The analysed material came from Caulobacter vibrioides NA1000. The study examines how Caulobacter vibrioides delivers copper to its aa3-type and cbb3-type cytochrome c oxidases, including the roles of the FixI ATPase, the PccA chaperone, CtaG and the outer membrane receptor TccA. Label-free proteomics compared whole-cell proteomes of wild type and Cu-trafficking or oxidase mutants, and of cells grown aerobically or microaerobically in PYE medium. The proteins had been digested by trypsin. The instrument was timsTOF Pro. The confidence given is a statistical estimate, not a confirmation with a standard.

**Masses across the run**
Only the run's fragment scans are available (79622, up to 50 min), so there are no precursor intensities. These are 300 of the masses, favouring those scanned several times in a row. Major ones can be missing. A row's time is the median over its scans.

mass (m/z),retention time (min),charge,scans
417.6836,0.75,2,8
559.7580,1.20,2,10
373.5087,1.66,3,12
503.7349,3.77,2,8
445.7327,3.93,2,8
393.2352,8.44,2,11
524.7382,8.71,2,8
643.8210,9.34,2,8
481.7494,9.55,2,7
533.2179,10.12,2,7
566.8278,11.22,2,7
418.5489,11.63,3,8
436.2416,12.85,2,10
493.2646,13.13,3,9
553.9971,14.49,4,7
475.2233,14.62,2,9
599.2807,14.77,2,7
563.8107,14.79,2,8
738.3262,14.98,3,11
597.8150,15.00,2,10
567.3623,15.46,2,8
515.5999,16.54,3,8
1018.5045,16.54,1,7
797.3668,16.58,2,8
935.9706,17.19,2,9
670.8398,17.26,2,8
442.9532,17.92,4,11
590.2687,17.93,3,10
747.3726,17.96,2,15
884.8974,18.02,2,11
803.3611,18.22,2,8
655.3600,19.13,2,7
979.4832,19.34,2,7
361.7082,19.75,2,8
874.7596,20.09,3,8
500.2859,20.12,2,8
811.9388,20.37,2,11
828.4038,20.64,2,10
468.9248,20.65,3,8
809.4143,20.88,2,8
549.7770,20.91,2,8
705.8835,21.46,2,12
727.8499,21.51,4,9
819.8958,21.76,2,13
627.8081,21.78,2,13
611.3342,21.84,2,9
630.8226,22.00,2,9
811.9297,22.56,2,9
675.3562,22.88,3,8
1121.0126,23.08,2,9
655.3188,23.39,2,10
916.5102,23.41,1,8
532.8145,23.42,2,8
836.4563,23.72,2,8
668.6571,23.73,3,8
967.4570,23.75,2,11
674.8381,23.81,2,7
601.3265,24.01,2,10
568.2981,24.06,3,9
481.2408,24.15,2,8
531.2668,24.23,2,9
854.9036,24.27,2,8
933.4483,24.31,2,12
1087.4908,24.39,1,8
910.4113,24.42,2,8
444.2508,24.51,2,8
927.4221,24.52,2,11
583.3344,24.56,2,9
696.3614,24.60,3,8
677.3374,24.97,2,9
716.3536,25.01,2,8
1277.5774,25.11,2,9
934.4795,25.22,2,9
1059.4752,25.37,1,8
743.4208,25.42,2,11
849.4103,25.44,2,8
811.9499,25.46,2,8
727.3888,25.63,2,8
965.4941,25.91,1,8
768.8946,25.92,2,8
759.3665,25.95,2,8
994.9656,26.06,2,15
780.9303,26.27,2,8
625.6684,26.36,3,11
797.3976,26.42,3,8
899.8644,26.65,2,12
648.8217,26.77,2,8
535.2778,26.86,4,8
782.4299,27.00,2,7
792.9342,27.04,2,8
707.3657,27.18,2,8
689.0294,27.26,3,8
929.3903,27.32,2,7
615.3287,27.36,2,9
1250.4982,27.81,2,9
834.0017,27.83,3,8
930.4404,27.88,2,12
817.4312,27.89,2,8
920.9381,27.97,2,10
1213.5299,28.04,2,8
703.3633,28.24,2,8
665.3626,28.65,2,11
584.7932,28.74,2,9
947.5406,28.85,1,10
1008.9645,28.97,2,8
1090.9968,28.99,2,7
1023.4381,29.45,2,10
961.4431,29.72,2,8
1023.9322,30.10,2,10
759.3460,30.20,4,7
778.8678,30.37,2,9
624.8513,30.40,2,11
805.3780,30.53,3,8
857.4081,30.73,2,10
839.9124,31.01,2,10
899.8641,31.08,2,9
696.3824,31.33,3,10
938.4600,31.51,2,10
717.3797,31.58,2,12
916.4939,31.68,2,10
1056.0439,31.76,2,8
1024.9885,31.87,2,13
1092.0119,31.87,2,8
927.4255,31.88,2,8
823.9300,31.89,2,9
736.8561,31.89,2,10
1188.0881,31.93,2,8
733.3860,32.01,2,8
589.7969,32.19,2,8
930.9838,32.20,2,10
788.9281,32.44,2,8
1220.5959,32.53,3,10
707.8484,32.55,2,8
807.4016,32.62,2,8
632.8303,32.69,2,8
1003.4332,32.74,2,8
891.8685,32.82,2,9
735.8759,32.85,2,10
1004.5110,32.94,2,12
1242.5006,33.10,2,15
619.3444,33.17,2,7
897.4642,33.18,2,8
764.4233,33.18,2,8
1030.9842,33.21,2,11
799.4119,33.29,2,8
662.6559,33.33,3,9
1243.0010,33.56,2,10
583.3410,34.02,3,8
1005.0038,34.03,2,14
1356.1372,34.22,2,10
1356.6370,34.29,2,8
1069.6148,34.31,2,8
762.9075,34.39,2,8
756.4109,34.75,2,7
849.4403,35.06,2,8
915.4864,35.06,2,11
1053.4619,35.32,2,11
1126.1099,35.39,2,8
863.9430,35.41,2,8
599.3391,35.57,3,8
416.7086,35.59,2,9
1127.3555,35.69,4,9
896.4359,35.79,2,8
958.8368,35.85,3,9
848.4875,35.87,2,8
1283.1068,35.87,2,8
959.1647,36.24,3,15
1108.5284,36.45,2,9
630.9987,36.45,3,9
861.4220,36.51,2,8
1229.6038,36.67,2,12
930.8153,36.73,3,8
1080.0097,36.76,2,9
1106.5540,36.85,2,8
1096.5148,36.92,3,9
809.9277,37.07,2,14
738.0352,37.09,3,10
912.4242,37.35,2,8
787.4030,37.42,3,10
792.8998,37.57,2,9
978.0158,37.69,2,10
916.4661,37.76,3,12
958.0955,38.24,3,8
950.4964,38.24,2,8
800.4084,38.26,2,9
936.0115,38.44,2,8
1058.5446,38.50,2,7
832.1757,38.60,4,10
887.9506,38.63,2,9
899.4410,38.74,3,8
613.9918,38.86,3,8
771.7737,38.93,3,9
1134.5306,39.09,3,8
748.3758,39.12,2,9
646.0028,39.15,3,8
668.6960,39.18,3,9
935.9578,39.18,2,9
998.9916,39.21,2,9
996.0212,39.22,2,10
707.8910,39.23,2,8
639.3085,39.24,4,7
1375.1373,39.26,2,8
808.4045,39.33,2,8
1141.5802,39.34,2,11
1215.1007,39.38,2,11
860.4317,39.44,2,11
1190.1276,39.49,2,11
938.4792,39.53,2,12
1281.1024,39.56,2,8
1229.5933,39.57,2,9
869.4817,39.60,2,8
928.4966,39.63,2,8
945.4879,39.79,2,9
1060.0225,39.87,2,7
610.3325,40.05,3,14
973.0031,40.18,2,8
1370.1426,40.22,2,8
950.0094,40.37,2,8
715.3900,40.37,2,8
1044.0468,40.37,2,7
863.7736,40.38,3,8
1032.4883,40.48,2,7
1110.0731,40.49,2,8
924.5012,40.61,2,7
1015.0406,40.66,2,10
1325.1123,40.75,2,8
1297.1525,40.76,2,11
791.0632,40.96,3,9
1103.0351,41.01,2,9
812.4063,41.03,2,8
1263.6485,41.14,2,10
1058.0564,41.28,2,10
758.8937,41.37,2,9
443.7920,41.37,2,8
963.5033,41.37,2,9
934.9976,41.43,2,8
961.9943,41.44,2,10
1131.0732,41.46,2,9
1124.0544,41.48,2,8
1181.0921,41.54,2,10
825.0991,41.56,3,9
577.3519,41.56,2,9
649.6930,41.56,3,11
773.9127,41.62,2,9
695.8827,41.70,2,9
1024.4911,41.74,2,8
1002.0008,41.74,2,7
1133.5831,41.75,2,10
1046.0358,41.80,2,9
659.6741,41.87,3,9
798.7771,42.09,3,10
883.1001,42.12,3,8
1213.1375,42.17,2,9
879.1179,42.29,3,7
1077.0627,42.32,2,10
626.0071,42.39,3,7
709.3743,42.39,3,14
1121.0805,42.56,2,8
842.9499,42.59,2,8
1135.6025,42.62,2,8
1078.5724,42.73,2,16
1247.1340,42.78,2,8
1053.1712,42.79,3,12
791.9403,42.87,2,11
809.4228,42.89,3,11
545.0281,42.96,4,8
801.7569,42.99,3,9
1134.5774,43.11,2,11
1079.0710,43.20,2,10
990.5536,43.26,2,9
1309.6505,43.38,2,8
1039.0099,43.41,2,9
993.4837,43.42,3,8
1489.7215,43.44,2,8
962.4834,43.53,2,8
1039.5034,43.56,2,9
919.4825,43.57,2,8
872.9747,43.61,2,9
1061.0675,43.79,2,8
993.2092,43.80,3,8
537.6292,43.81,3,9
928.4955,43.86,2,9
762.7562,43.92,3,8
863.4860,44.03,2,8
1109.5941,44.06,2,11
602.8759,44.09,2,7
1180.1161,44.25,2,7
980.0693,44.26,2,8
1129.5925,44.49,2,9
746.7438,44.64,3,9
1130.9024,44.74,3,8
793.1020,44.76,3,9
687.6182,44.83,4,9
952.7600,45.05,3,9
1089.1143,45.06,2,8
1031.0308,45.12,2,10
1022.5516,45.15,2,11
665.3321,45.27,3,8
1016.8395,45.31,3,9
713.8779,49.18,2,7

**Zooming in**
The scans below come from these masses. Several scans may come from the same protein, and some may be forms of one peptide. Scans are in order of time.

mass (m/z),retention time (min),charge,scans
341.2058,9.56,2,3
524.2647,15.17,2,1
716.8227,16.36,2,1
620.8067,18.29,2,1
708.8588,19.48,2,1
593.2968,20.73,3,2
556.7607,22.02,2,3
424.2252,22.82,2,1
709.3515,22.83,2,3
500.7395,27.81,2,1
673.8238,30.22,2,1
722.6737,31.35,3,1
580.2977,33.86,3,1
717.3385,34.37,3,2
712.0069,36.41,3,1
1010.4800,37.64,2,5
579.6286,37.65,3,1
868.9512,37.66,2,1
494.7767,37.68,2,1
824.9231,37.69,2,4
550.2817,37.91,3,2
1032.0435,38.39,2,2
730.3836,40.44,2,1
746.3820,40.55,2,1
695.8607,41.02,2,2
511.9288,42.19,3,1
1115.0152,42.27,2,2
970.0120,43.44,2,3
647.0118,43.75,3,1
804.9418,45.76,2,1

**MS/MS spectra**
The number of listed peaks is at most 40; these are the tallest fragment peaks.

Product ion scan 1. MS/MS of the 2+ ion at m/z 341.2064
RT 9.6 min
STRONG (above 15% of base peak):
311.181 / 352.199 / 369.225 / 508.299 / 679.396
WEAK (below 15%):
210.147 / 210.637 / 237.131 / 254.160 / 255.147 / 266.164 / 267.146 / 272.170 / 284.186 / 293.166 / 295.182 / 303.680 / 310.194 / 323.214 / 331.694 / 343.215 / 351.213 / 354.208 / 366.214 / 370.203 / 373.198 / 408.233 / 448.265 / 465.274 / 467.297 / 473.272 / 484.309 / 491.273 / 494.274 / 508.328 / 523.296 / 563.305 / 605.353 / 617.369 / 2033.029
Best candidate: none found

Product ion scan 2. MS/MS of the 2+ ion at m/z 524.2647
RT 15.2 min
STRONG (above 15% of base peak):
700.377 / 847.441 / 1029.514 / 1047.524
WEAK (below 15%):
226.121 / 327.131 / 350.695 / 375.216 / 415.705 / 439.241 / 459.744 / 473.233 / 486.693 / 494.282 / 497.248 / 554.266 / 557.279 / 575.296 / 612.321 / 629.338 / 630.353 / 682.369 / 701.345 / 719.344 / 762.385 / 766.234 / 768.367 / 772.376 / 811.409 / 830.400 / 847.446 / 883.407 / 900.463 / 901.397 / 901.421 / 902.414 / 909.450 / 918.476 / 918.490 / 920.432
Best candidate: EAFARPGGDK
Certainty: 99%
Peak labels: [(473.233, "y5"), (629.338, "y6"), (700.377, "y7"), (350.695, "y7 2+"), (847.441, "y8"), (918.476, "y9"), (459.744, "y9 2+"), (575.296, "b5"), (901.421, "b9"), (612.321, "y6-NH3"), (682.369, "y7-H2O"), (415.705, "y8-NH3 2+"), (900.463, "y9-H2O"), (557.279, "b5-H2O"), (883.407, "b9-H2O"), (1047.524, "parent"), (327.131, "int(PGGD)"), (375.216, "int(FAR)")]

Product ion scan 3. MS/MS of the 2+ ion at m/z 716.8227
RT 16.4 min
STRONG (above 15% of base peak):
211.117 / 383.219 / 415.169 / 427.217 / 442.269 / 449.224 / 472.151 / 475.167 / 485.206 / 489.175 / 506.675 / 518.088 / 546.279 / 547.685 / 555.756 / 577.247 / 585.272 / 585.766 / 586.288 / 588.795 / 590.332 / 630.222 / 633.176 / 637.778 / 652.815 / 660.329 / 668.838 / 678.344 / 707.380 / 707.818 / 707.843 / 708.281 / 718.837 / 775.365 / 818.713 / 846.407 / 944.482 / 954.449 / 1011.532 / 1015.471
Best candidate: MNQDVANNYHAR
Certainty: 90%
Peak labels: [(383.219, "y3"), (546.279, "y4"), (660.329, "y5"), (944.482, "y8"), (472.151, "b4-NH3"), (707.818, "parent-H2O 2+")]

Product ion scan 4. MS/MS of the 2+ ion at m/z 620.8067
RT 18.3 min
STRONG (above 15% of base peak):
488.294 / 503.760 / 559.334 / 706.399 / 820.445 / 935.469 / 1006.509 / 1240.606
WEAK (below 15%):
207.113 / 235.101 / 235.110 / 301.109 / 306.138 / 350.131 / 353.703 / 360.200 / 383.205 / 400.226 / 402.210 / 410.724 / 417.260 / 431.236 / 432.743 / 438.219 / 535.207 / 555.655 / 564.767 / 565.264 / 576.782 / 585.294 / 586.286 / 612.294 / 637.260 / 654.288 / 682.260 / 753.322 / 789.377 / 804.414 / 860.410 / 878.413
Best candidate: AYADNFAANRK
Certainty: 99%
Peak labels: [(417.260, "y3"), (488.294, "y4"), (559.334, "y5"), (706.399, "y6"), (353.703, "y6 2+"), (820.445, "y7"), (410.724, "y7 2+"), (935.469, "y8"), (1006.509, "y9"), (503.760, "y9 2+"), (585.294, "y10 2+"), (235.110, "b2"), (535.207, "b5"), (753.322, "b7"), (400.226, "y3-NH3"), (402.210, "y7-NH3 2+"), (576.782, "y10-NH3 2+"), (207.113, "a2"), (612.294, "parent-NH3 2+"), (1240.606, "parent")]

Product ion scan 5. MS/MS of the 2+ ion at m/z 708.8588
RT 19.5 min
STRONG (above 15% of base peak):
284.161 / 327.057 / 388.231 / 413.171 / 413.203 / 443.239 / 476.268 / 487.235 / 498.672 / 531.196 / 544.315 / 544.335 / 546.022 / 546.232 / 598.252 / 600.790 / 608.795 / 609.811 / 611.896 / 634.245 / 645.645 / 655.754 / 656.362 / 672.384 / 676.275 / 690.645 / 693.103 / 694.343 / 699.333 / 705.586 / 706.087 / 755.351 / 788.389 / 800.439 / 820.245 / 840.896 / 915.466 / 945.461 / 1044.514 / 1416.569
Best candidate: VTTAEDGAQGVAAAR
Certainty: 99%
Peak labels: [(388.231, "y4"), (544.315, "y6"), (672.384, "y7"), (800.439, "y9"), (915.466, "y10"), (1044.514, "y11"), (608.795, "y13 2+"), (284.161, "b3-H2O")]

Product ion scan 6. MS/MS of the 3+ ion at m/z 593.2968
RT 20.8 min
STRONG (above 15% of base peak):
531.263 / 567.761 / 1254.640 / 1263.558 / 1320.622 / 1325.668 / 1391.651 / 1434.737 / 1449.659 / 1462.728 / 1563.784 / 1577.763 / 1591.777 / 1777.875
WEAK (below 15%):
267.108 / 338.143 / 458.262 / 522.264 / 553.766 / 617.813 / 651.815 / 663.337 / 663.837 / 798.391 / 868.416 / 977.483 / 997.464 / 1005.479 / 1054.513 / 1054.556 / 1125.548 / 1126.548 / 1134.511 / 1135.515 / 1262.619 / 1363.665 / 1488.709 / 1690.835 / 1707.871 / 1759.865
Best candidate: SLKEPIRDDAEAHEPA
Certainty: 99%
Peak labels: [(1320.622, "y12"), (1449.659, "y13"), (1577.763, "y14"), (1690.835, "y15"), (458.262, "b4"), (1054.556, "b9"), (1254.640, "b11"), (1325.668, "b12"), (663.337, "b12 2+"), (1462.728, "b13"), (1591.777, "b14"), (651.815, "y12-H2O 2+"), (1434.737, "a13"), (1563.784, "a14"), (1777.875, "parent"), (267.108, "int(HE)"), (663.837, "b12 2+ 13C")]

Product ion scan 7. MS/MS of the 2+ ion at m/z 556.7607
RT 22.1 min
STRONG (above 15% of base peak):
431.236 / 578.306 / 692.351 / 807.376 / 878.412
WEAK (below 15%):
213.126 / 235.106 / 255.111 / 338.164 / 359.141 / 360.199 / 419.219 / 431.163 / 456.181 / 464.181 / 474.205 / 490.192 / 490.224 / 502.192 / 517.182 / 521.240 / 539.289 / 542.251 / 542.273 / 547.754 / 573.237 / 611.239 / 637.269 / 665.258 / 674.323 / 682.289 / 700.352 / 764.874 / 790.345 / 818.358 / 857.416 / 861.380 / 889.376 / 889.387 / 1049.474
Relative to scan 4, the neutral mass is about 128.09 Da lighter. The peaks in common include scan 4's b2. Moved by the same mass: scan 4's y4 to 360.199 (y3 here), y5 to 431.236 (y4 here), y6 to 578.306 (y5 here), y7 to 692.351 (y6 here), y8 to 807.376 (y7 here).
Best candidate: AYADNFAANR
Certainty: 99%
Peak labels: [(360.199, "y3"), (431.236, "y4"), (578.306, "y5"), (692.351, "y6"), (807.376, "y7"), (878.412, "y8"), (521.240, "y9 2+"), (235.106, "b2"), (682.289, "b6"), (338.164, "y6-NH3 2+"), (790.345, "y7-NH3"), (861.380, "y8-NH3"), (665.258, "b6-NH3"), (547.754, "parent-H2O 2+"), (464.181, "int(YADN)")]

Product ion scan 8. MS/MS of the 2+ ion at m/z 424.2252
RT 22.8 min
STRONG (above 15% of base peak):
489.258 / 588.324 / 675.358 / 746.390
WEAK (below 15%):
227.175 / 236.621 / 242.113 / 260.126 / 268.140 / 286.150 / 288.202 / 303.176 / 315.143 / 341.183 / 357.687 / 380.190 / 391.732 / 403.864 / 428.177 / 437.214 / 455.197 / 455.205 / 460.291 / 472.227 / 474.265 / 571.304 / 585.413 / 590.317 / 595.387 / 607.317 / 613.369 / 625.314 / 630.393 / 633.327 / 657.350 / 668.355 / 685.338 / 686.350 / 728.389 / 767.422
Best candidate: TASVWGAR
Certainty: 99%
Peak labels: [(303.176, "y3"), (489.258, "y4"), (588.324, "y5"), (675.358, "y6"), (746.390, "y7"), (260.126, "b3"), (286.150, "y3-NH3"), (472.227, "y4-NH3"), (236.621, "y4-NH3 2+"), (571.304, "y5-NH3"), (657.350, "y6-H2O"), (728.389, "y7-H2O"), (242.113, "b3-H2O"), (341.183, "b4-H2O"), (315.143, "int(WGA)")]

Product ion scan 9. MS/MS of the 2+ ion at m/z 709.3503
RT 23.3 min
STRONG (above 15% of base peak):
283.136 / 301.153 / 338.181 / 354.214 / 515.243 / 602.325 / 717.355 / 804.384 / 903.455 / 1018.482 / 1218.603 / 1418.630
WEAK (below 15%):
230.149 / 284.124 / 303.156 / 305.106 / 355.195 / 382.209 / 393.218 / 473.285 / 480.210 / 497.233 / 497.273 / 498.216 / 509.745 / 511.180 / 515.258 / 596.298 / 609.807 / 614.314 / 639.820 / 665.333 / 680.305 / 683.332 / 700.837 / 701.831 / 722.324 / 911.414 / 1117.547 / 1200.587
Best candidate: AQTVDVSDEAQVR
Certainty: 99%
Peak labels: [(473.285, "y4"), (602.325, "y5"), (717.355, "y6"), (804.384, "y7"), (903.455, "y8"), (1018.482, "y9"), (509.745, "y9 2+"), (1117.547, "y10"), (1218.603, "y11"), (609.807, "y11 2+"), (301.153, "b3"), (515.243, "b5"), (614.314, "b6"), (1200.587, "y11-H2O"), (283.136, "b3-H2O"), (284.124, "b3-NH3"), (382.209, "b4-H2O"), (497.233, "b5-H2O"), (498.216, "b5-NH3"), (596.298, "b6-H2O"), (683.332, "b7-H2O"), (700.837, "parent-NH3 2+")]

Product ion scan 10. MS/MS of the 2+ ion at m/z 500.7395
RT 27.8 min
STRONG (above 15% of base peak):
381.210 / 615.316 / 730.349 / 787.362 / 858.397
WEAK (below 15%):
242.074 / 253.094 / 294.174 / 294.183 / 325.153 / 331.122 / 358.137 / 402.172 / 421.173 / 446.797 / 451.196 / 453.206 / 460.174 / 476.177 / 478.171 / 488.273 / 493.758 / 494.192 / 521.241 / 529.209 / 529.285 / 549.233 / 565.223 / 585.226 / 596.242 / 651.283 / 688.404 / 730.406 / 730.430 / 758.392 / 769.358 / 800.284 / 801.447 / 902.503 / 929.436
Best candidate: AAAGDSFSFK
Certainty: 99%
Peak labels: [(294.183, "y2"), (381.210, "y3"), (615.316, "y5"), (730.349, "y6"), (787.362, "y7"), (858.397, "y8"), (929.436, "y9"), (769.358, "y7-H2O"), (331.122, "int(AGDS)")]

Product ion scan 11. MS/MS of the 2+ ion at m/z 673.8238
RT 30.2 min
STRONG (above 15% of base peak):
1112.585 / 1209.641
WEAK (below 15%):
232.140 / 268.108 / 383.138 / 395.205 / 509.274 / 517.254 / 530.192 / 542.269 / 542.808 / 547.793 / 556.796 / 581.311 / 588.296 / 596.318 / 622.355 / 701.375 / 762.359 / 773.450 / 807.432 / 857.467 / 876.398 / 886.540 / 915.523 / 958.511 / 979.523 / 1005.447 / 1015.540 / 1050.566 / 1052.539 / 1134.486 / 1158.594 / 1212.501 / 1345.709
Best candidate: LVEENGYFYGR
Certainty: 90%
Peak labels: [(232.140, "y2"), (395.205, "y3"), (542.269, "y4"), (762.359, "y6"), (876.398, "y7"), (1005.447, "y8"), (1134.486, "y9")]

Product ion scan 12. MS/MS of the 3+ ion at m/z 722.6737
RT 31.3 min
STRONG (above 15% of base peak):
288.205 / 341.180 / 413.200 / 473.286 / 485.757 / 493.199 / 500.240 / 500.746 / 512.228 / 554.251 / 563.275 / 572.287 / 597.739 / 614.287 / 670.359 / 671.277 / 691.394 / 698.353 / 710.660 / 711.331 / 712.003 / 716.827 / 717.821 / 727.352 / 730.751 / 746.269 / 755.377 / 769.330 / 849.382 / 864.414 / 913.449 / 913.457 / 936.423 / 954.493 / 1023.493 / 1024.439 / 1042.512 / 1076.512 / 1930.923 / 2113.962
Best candidate: KPDPLM(ox)GWTTSSDM(ox)NGQIR
Certainty: 99%
Peak labels: [(288.205, "y2"), (473.286, "y4"), (849.382, "y7"), (936.423, "y8"), (512.228, "y9 2+"), (341.180, "b3"), (698.353, "b6"), (755.377, "b7"), (1042.512, "b9"), (572.287, "b10 2+"), (716.827, "b13 2+"), (554.251, "y10-NH3 2+"), (563.275, "b10-H2O 2+"), (670.359, "a6")]

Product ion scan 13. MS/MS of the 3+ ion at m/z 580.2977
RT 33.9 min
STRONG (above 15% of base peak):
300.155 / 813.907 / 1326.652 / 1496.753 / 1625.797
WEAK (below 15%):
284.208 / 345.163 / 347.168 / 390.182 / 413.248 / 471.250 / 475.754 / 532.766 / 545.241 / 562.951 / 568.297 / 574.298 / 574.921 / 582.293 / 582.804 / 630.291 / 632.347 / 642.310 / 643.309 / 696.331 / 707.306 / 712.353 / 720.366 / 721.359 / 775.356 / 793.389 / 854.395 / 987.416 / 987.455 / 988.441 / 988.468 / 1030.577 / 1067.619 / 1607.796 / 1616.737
Best candidate: LEGLYVDRPASFTDR
Certainty: 99%
Peak labels: [(696.331, "y6"), (793.389, "y7"), (532.766, "y9 2+"), (582.293, "y10 2+"), (1326.652, "y11"), (720.366, "y12 2+"), (1496.753, "y13"), (1625.797, "y14"), (300.155, "b3"), (1607.796, "y14-H2O"), (574.298, "parent-H2O 3+")]

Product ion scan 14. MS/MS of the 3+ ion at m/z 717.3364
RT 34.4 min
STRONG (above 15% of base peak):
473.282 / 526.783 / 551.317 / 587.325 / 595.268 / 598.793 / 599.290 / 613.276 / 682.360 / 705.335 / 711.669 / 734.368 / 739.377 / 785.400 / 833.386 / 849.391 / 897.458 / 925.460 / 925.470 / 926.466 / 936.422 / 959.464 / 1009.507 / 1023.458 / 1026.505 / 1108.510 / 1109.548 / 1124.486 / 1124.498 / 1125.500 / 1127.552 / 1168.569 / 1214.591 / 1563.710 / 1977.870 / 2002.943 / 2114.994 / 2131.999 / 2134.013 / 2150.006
Relative to scan 12, the neutral mass is about 16.01 Da lighter. The peaks in common include scan 12's y4, y7 and y8. Shifted by that mass: that scan's b7 to 739.377, b9 to 1026.505.
Best candidate: KPDPLMGWTTSSDM(ox)NGQIR
Certainty: 99%
Peak labels: [(473.282, "y4"), (587.325, "y5"), (734.368, "y6"), (849.391, "y7"), (936.422, "y8"), (1023.458, "y9"), (1124.498, "y10"), (613.276, "y11 2+"), (551.317, "b5"), (682.360, "b6"), (739.377, "b7"), (925.460, "b8"), (1026.505, "b9"), (1127.552, "b10"), (1214.591, "b11"), (1109.548, "b10-H2O"), (598.793, "b11-H2O 2+"), (599.290, "b11-NH3 2+"), (711.669, "parent-NH3 3+"), (2150.006, "parent")]

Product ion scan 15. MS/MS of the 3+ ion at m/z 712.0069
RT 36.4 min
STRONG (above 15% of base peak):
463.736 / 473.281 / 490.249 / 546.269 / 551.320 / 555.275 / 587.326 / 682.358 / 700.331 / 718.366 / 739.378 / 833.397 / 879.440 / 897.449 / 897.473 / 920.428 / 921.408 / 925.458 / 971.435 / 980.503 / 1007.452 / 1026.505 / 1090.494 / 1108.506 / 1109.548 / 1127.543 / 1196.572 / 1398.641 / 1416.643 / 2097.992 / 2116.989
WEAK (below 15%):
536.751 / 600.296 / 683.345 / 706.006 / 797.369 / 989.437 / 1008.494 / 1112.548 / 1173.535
Compared with scan 14, this peptide measures about 15.99 Da lighter. The peaks in common include that scan's b5, b6, b7, b8, b9, b10, y4 and y5. Shifted by that mass: that scan's y6 to 718.366, y7 to 833.397, y8 to 920.428, y9 to 1007.452, y10 to 1108.506.
Best candidate: KPDPLMGWTTSSDMNGQIR
Certainty: 99%
Peak labels: [(473.281, "y4"), (587.326, "y5"), (718.366, "y6"), (833.397, "y7"), (920.428, "y8"), (1007.452, "y9"), (1108.506, "y10"), (551.320, "b5"), (682.358, "b6"), (739.378, "b7"), (925.458, "b8"), (1026.505, "b9"), (1127.543, "b10"), (1416.643, "b13"), (989.437, "y9-H2O"), (1090.494, "y10-H2O"), (1008.494, "b9-H2O"), (1109.548, "b10-H2O"), (555.275, "b10-H2O 2+"), (1196.572, "b11-H2O"), (1398.641, "b13-H2O"), (971.435, "b18-H2O 2+"), (706.006, "parent-H2O 3+")]

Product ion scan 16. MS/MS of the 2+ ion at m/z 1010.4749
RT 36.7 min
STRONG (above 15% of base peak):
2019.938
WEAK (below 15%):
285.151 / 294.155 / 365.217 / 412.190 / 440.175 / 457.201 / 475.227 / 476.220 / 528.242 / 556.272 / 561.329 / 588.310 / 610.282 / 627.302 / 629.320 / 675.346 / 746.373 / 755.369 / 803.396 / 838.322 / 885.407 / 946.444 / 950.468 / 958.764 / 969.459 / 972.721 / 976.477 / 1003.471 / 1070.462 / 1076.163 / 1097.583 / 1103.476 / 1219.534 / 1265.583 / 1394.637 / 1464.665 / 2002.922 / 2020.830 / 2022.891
Best candidate: VGDNAVAGAEDAFGASIGNER
Certainty: 99%
Peak labels: [(475.227, "y4"), (588.310, "y5"), (675.346, "y6"), (746.373, "y7"), (803.396, "y8"), (950.468, "y9"), (1265.583, "y12"), (1464.665, "y15"), (457.201, "b5"), (556.272, "b6"), (627.302, "b7"), (755.369, "b9"), (1070.462, "b12"), (440.175, "b5-NH3"), (610.282, "b7-NH3"), (2019.938, "parent")]

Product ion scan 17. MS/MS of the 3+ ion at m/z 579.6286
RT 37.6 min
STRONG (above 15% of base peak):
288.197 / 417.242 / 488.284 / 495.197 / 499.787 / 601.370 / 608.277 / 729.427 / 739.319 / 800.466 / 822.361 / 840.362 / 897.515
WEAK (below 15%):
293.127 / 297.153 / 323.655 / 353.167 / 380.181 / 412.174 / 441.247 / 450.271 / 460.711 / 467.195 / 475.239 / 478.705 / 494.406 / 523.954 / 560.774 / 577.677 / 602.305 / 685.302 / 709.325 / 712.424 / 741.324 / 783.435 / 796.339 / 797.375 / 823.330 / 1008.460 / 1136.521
Best candidate: DNHAGLMTPAQIAELR
Certainty: 99%
Peak labels: [(417.242, "y3"), (488.284, "y4"), (601.370, "y5"), (729.427, "y6"), (800.466, "y7"), (897.515, "y8"), (499.787, "y9 2+"), (495.197, "b5"), (608.277, "b6"), (739.319, "b7"), (840.362, "b8"), (1008.460, "b10"), (1136.521, "b11"), (783.435, "y7-NH3"), (822.361, "b8-H2O"), (412.174, "b8-NH3 2+")]

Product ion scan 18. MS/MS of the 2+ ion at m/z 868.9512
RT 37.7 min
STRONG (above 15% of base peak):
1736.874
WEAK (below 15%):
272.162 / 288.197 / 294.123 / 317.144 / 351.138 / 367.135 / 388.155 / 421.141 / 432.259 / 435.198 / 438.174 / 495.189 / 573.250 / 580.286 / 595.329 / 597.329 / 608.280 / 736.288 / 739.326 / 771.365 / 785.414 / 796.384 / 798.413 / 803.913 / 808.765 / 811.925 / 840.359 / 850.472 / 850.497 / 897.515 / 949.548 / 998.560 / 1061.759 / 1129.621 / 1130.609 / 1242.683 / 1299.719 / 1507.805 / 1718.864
The same neutral mass as scan 17, in a different charge state and at about the same time. Recurring here: that scan's b5, b6, b7, b8 and y8.
Best candidate: DNHAGLMTPAQIAELR
Certainty: 90%
Peak labels: [(288.197, "y2"), (897.515, "y8"), (998.560, "y9"), (1129.621, "y10"), (1242.683, "y11"), (1299.719, "y12"), (1507.805, "y14"), (367.135, "b3"), (438.174, "b4"), (495.189, "b5"), (608.280, "b6"), (739.326, "b7"), (840.359, "b8"), (421.141, "b4-NH3"), (580.286, "a6"), (1736.874, "parent")]

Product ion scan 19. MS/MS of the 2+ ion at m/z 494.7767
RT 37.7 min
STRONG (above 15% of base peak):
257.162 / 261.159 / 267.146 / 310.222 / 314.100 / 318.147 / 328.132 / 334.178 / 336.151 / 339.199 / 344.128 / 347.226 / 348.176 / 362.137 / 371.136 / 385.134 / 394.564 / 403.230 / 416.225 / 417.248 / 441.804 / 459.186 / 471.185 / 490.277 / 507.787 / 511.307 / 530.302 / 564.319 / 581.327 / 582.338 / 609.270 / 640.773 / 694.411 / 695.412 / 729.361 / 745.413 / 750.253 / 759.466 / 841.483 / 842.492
Best candidate: FFIAYTVK
Certainty: 99%
Peak labels: [(347.226, "y3"), (581.327, "y5"), (694.411, "y6"), (841.483, "y7"), (339.199, "y6-NH3 2+"), (267.146, "a2")]

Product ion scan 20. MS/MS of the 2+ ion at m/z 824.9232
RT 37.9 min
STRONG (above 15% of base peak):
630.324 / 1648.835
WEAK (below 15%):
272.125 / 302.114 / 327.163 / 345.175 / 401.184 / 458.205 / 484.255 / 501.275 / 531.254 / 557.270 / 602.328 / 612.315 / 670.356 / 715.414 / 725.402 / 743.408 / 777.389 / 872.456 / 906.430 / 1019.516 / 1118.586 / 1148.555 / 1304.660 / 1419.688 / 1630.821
Best candidate: TKDWVLEFEPASAR
Certainty: 99%
Peak labels: [(501.275, "y5"), (777.389, "y7"), (906.430, "y8"), (1118.586, "y10"), (1304.660, "y11"), (1419.688, "y12"), (345.175, "b3"), (531.254, "b4"), (630.324, "b5"), (743.408, "b6"), (872.456, "b7"), (1019.516, "b8"), (1148.555, "b9"), (484.255, "y5-NH3"), (327.163, "b3-H2O"), (612.315, "b5-H2O"), (725.402, "b6-H2O"), (602.328, "a5"), (715.414, "a6"), (1648.835, "parent"), (302.114, "int(DW)"), (401.184, "int(DWV)")]

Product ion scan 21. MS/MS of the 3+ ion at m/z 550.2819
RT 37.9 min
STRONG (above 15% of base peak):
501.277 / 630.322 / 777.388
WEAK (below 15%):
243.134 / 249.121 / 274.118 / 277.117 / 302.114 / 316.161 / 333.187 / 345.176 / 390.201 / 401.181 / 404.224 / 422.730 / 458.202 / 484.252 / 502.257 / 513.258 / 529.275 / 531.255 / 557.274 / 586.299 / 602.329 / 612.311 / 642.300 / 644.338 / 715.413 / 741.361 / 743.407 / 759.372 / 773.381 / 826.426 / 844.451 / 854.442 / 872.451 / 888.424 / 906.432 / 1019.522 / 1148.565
Same neutral mass as scan 20, at another charge and at about the same time. Shared peaks include that scan's b5, b6, b7, b8, b9, y5, y7 and y8.
Best candidate: TKDWVLEFEPASAR
Certainty: 99%
Peak labels: [(333.187, "y3"), (404.224, "y4"), (501.277, "y5"), (777.388, "y7"), (906.432, "y8"), (345.176, "b3"), (531.255, "b4"), (630.322, "b5"), (743.407, "b6"), (872.451, "b7"), (1019.522, "b8"), (1148.565, "b9"), (316.161, "y3-NH3"), (484.252, "y5-NH3"), (759.372, "y7-H2O"), (888.424, "y8-H2O"), (612.311, "b5-H2O"), (854.442, "b7-H2O"), (602.329, "a5"), (715.413, "a6"), (844.451, "a7"), (243.134, "int(LE)"), (249.121, "int(EF-CO)"), (274.118, "int(DW-CO)"), (277.117, "int(EF)"), (302.114, "int(DW)"), (390.201, "int(LEF)"), (401.181, "int(DWV)"), (529.275, "int(KDWV)")]

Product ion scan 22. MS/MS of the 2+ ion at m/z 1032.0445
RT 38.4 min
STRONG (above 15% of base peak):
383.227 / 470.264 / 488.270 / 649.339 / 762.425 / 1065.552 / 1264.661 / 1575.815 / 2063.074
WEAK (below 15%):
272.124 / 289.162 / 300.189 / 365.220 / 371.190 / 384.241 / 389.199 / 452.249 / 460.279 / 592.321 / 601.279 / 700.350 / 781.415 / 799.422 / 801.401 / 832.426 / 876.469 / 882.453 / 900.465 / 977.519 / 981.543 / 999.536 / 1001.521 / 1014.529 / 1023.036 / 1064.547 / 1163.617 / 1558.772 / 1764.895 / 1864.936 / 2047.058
Best candidate: VVTTSPDVTVSTNLGGFVNR
Certainty: 99%
Peak labels: [(289.162, "y2"), (592.321, "y5"), (649.339, "y6"), (762.425, "y7"), (876.469, "y8"), (977.519, "y9"), (1064.547, "y10"), (1163.617, "y11"), (1264.661, "y12"), (1575.815, "y15"), (882.453, "y17 2+"), (1864.936, "y18"), (300.189, "b3"), (488.270, "b5"), (700.350, "b7"), (799.422, "b8"), (900.465, "b9"), (999.536, "b10"), (1558.772, "y15-NH3"), (383.227, "b4-H2O"), (470.264, "b5-H2O"), (781.415, "b8-H2O"), (460.279, "a5"), (1023.036, "parent-H2O 2+"), (2063.074, "parent")]

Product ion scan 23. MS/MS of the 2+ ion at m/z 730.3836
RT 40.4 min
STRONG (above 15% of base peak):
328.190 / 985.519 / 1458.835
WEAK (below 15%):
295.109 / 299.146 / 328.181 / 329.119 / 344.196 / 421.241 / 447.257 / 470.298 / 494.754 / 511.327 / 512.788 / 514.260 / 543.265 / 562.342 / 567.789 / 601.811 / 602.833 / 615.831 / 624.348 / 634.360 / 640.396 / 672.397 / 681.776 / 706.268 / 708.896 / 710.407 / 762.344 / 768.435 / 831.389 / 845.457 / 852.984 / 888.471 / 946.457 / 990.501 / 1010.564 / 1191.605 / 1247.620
Best candidate: IVDFPDTPVAVMR
Certainty: 90%
Peak labels: [(672.397, "y6"), (888.471, "y8"), (985.519, "y9"), (1247.620, "y11"), (328.190, "b3")]

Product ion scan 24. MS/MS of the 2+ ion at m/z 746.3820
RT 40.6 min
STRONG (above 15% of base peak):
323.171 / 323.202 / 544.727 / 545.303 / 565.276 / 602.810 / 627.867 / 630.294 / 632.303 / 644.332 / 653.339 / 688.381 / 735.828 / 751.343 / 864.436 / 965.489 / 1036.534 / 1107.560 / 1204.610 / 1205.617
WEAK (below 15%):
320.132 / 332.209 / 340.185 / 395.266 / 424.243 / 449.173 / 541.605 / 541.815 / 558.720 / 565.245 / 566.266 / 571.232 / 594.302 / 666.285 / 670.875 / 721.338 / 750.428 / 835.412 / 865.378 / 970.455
Best candidate: VSTPAATIWDAGFR
Certainty: 99%
Peak labels: [(565.276, "y5"), (751.343, "y6"), (864.436, "y7"), (965.489, "y8"), (1036.534, "y9"), (1107.560, "y10"), (1204.610, "y11"), (602.810, "y11 2+"), (653.339, "y12 2+"), (594.302, "y11-NH3 2+"), (644.332, "y12-H2O 2+")]

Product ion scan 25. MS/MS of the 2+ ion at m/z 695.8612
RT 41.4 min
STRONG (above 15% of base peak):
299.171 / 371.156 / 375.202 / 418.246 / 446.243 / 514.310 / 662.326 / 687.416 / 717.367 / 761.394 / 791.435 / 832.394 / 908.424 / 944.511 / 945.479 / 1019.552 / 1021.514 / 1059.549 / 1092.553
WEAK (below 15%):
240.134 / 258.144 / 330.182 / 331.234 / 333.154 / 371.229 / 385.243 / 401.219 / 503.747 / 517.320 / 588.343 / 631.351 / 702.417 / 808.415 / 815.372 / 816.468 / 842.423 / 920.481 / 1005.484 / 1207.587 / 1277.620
Best candidate: IANFIN(deam)GELWGR
Certainty: 90%
Peak labels: [(717.367, "y6"), (832.394, "y7"), (945.479, "y8"), (1092.553, "y9"), (1277.620, "y11"), (299.171, "b3"), (446.243, "b4"), (815.372, "y7-NH3"), (418.246, "a4"), (333.154, "int(ANF)"), (375.202, "int(NFI)")]

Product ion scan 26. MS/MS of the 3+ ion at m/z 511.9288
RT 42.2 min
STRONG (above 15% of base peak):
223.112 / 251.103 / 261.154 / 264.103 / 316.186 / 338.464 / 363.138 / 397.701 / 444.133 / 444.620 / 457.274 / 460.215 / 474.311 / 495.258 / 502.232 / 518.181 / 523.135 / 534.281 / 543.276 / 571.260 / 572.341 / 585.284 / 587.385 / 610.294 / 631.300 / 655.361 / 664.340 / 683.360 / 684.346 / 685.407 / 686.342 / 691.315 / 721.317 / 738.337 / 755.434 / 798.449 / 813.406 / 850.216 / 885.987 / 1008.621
Best candidate: DFLHGLIQDYAGGK
Certainty: 90%
Peak labels: [(261.154, "y3"), (495.258, "y5"), (610.294, "y6"), (738.337, "y7"), (683.360, "b6"), (721.317, "y7-NH3"), (655.361, "a6")]

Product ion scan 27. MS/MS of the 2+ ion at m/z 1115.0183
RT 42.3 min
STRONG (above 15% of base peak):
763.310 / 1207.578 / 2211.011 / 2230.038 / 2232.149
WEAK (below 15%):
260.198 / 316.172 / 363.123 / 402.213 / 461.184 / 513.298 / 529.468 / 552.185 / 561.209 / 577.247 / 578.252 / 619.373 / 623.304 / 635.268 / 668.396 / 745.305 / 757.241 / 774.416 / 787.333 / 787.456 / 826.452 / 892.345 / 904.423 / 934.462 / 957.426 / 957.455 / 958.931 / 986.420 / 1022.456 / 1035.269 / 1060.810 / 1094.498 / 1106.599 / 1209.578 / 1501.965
Best candidate: MALTC(cam)GEESEGYNGIEDLLK
Certainty: 90%
Peak labels: [(260.198, "y2"), (787.456, "y7"), (957.426, "y17 2+"), (316.172, "b3"), (577.247, "b5"), (763.310, "b7"), (892.345, "b8"), (745.305, "b7-H2O")]

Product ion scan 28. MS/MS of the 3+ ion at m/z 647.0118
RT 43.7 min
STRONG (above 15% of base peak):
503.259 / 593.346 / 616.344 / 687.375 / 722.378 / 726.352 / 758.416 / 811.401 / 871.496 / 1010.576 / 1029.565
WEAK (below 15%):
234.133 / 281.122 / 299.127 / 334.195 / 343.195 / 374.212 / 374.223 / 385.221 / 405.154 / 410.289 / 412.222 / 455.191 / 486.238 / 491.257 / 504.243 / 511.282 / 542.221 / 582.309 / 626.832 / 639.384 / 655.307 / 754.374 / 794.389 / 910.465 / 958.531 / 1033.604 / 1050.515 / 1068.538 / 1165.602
Best candidate: AGDPGGSLVGVASLAAIEGAAR
Certainty: 99%
Peak labels: [(374.212, "y4"), (503.259, "y5"), (616.344, "y6"), (687.375, "y7"), (758.416, "y8"), (871.496, "y9"), (958.531, "y10"), (1029.565, "y11"), (455.191, "b6"), (542.221, "b7"), (655.307, "b8"), (754.374, "b9"), (811.401, "b10"), (910.465, "b11"), (1068.538, "b13"), (486.238, "y5-NH3"), (1050.515, "b13-H2O"), (412.222, "int(PGGSL)")]

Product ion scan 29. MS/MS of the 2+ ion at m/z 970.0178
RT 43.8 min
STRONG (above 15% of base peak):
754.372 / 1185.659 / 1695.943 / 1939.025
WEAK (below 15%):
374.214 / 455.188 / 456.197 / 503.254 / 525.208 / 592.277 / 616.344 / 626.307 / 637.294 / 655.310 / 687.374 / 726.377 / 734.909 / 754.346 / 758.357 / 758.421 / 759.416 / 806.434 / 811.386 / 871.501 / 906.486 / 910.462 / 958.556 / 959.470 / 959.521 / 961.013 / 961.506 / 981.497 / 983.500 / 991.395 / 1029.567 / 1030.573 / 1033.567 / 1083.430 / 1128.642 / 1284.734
Same neutral mass as scan 28, at another charge and at about the same time. Shared peaks include scan 28's b11, y4, y5, y6, y7, y8, y9 and y11.
Best candidate: AGDPGGSLVGVASLAAIEGAAR
Certainty: 99%
Peak labels: [(374.214, "y4"), (503.254, "y5"), (616.344, "y6"), (687.374, "y7"), (758.421, "y8"), (871.501, "y9"), (1029.567, "y11"), (1128.642, "y12"), (1185.659, "y13"), (1284.734, "y14"), (1695.943, "y19"), (455.188, "b6"), (655.310, "b8"), (754.372, "b9"), (811.386, "b10"), (910.462, "b11"), (981.497, "b12"), (637.294, "b8-H2O"), (726.377, "a9"), (961.013, "parent-H2O 2+"), (961.506, "parent-NH3 2+"), (1939.025, "parent")]

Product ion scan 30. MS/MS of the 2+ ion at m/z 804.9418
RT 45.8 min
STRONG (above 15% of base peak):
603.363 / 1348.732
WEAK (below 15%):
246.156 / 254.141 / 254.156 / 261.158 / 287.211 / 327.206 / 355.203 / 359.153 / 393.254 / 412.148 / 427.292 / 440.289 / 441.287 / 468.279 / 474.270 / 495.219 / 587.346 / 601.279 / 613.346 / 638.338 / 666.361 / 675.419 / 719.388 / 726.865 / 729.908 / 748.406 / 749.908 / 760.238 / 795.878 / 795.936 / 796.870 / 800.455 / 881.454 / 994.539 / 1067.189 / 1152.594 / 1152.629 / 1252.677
Best candidate: LFPVGTLYDPFIAR
Certainty: 99%
Peak labels: [(246.156, "y2"), (603.363, "y5"), (881.454, "y7"), (994.539, "y8"), (1348.732, "y12"), (748.406, "y13 2+"), (261.158, "b2"), (666.361, "y12-NH3 2+"), (795.936, "parent-H2O 2+")]

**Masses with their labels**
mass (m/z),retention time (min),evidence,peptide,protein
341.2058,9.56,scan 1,no label,-
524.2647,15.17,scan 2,EAFARPGGDK,Pyruvate dehydrogenase E1 component (A0A0H3C7Q0)
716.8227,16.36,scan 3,MNQDVANNYHAR,AraC-family transcriptional regulator (A0A0H3CCK2)
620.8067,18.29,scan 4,AYADNFAANRK,"Electron transport complex I subunit, NADH-ubiquinone oxidoreductase (A0A0H3C847)"
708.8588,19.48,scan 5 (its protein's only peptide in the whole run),VTTAEDGAQGVAAAR,histidine kinase (A0A0H3CBZ8) (rests on one peptide)
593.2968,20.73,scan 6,SLKEPIRDDAEAHEPA,lgt
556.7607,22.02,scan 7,AYADNFAANR,"Electron transport complex I subunit, NADH-ubiquinone oxidoreductase (A0A0H3C847)"
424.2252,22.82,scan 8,TASVWGAR,lgt
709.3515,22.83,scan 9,AQTVDVSDEAQVR,D-xylose 1-dehydrogenase (A0A0H3CF30)
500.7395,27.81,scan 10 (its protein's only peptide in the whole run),AAAGDSFSFK,Conserved hypothetical cytosolic protein (A0A0H3C5C5) (rests on one peptide)
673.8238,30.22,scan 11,LVEENGYFYGR,N-acyl-L-amino acid amidohydrolase (A0A0H3CEN1)
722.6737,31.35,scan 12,KPDPLM(ox)GWTTSSDM(ox)NGQIR,"Electron transport complex I subunit, NADH-ubiquinone oxidoreductase (A0A0H3C847)"
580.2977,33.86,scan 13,LEGLYVDRPASFTDR,TonB-dependent receptor (A0A0H3C632)
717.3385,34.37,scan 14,KPDPLMGWTTSSDM(ox)NGQIR,"Electron transport complex I subunit, NADH-ubiquinone oxidoreductase (A0A0H3C847)"
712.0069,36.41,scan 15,KPDPLMGWTTSSDMNGQIR,"Electron transport complex I subunit, NADH-ubiquinone oxidoreductase (A0A0H3C847)"
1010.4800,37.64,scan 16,VGDNAVAGAEDAFGASIGNER,TonB-dependent receptor (A0A0H3C632)
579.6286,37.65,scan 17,DNHAGLMTPAQIAELR,Pyruvate dehydrogenase E1 component (A0A0H3C7Q0)
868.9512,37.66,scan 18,DNHAGLMTPAQIAELR,Pyruvate dehydrogenase E1 component (A0A0H3C7Q0)
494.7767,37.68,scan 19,FFIAYTVK,Pyruvate dehydrogenase E1 component (A0A0H3C7Q0)
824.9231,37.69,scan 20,TKDWVLEFEPASAR,"Electron transport complex I subunit, NADH-ubiquinone oxidoreductase (A0A0H3C847)"
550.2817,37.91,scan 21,TKDWVLEFEPASAR,"Electron transport complex I subunit, NADH-ubiquinone oxidoreductase (A0A0H3C847)"
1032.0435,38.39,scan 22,VVTTSPDVTVSTNLGGFVNR,Pyruvate dehydrogenase E1 component (A0A0H3C7Q0)
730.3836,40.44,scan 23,IVDFPDTPVAVMR,AraC-family transcriptional regulator (A0A0H3CCK2)
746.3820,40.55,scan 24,VSTPAATIWDAGFR,TonB-dependent receptor (A0A0H3C632)
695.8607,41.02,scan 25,IANFIN(deam)GELWGR,lgt
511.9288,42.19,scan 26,DFLHGLIQDYAGGK,N-acyl-L-amino acid amidohydrolase (A0A0H3CEN1)
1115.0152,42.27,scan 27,MALTC(cam)GEESEGYNGIEDLLK,N-acyl-L-amino acid amidohydrolase (A0A0H3CEN1)
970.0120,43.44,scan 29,AGDPGGSLVGVASLAAIEGAAR,D-xylose 1-dehydrogenase (A0A0H3CF30)
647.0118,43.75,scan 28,AGDPGGSLVGVASLAAIEGAAR,D-xylose 1-dehydrogenase (A0A0H3CF30)
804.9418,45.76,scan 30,LFPVGTLYDPFIAR,Pyruvate dehydrogenase E1 component (A0A0H3C7Q0)

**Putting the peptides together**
- Scans 2, 17, 18, 19, 22 and 30: 5 peptides of Pyruvate dehydrogenase E1 component (CCNA_01263, A0A0H3C7Q0). These scans cover residues 233-242, 322-329, 340-355, 444-463 and 523-536 of its 784 residues.
- Scans 3 and 23: 2 peptides of AraC-family transcriptional regulator (CCNA_02611, A0A0H3CCK2). These scans cover residues 3-14 and 145-157 of its 296 residues.
- Scans 4, 7, 12, 14, 15, 20 and 21: 4 peptides of Electron transport complex I subunit, NADH-ubiquinone oxidoreductase (CCNA_01453, A0A0H3C847). These scans cover residues 20-52 and 86-96 of its 101 residues.
- Scans 6, 8 and 25: 3 peptides of Phosphatidylglycerol--prolipoprotein diacylglyceryl transferase (lgt, B8GZV6). These scans cover residues 48-55, 157-168 and 287-302 of its 302 residues.
- Scans 9, 28 and 29: 2 peptides of D-xylose 1-dehydrogenase (CCNA_03491, A0A0H3CF30). These scans cover residues 63-75 and 140-161 of its 260 residues.
- Scans 11, 26 and 27: 3 peptides of N-acyl-L-amino acid amidohydrolase (CCNA_03347, A0A0H3CEN1). These scans cover residues 128-138, 170-189 and 461-474 of its 474 residues.
- Scans 13, 16 and 24: 3 peptides of TonB-dependent receptor (CCNA_00700, A0A0H3C632). These scans cover residues 28-48, 70-84 and 579-592 of its 641 residues.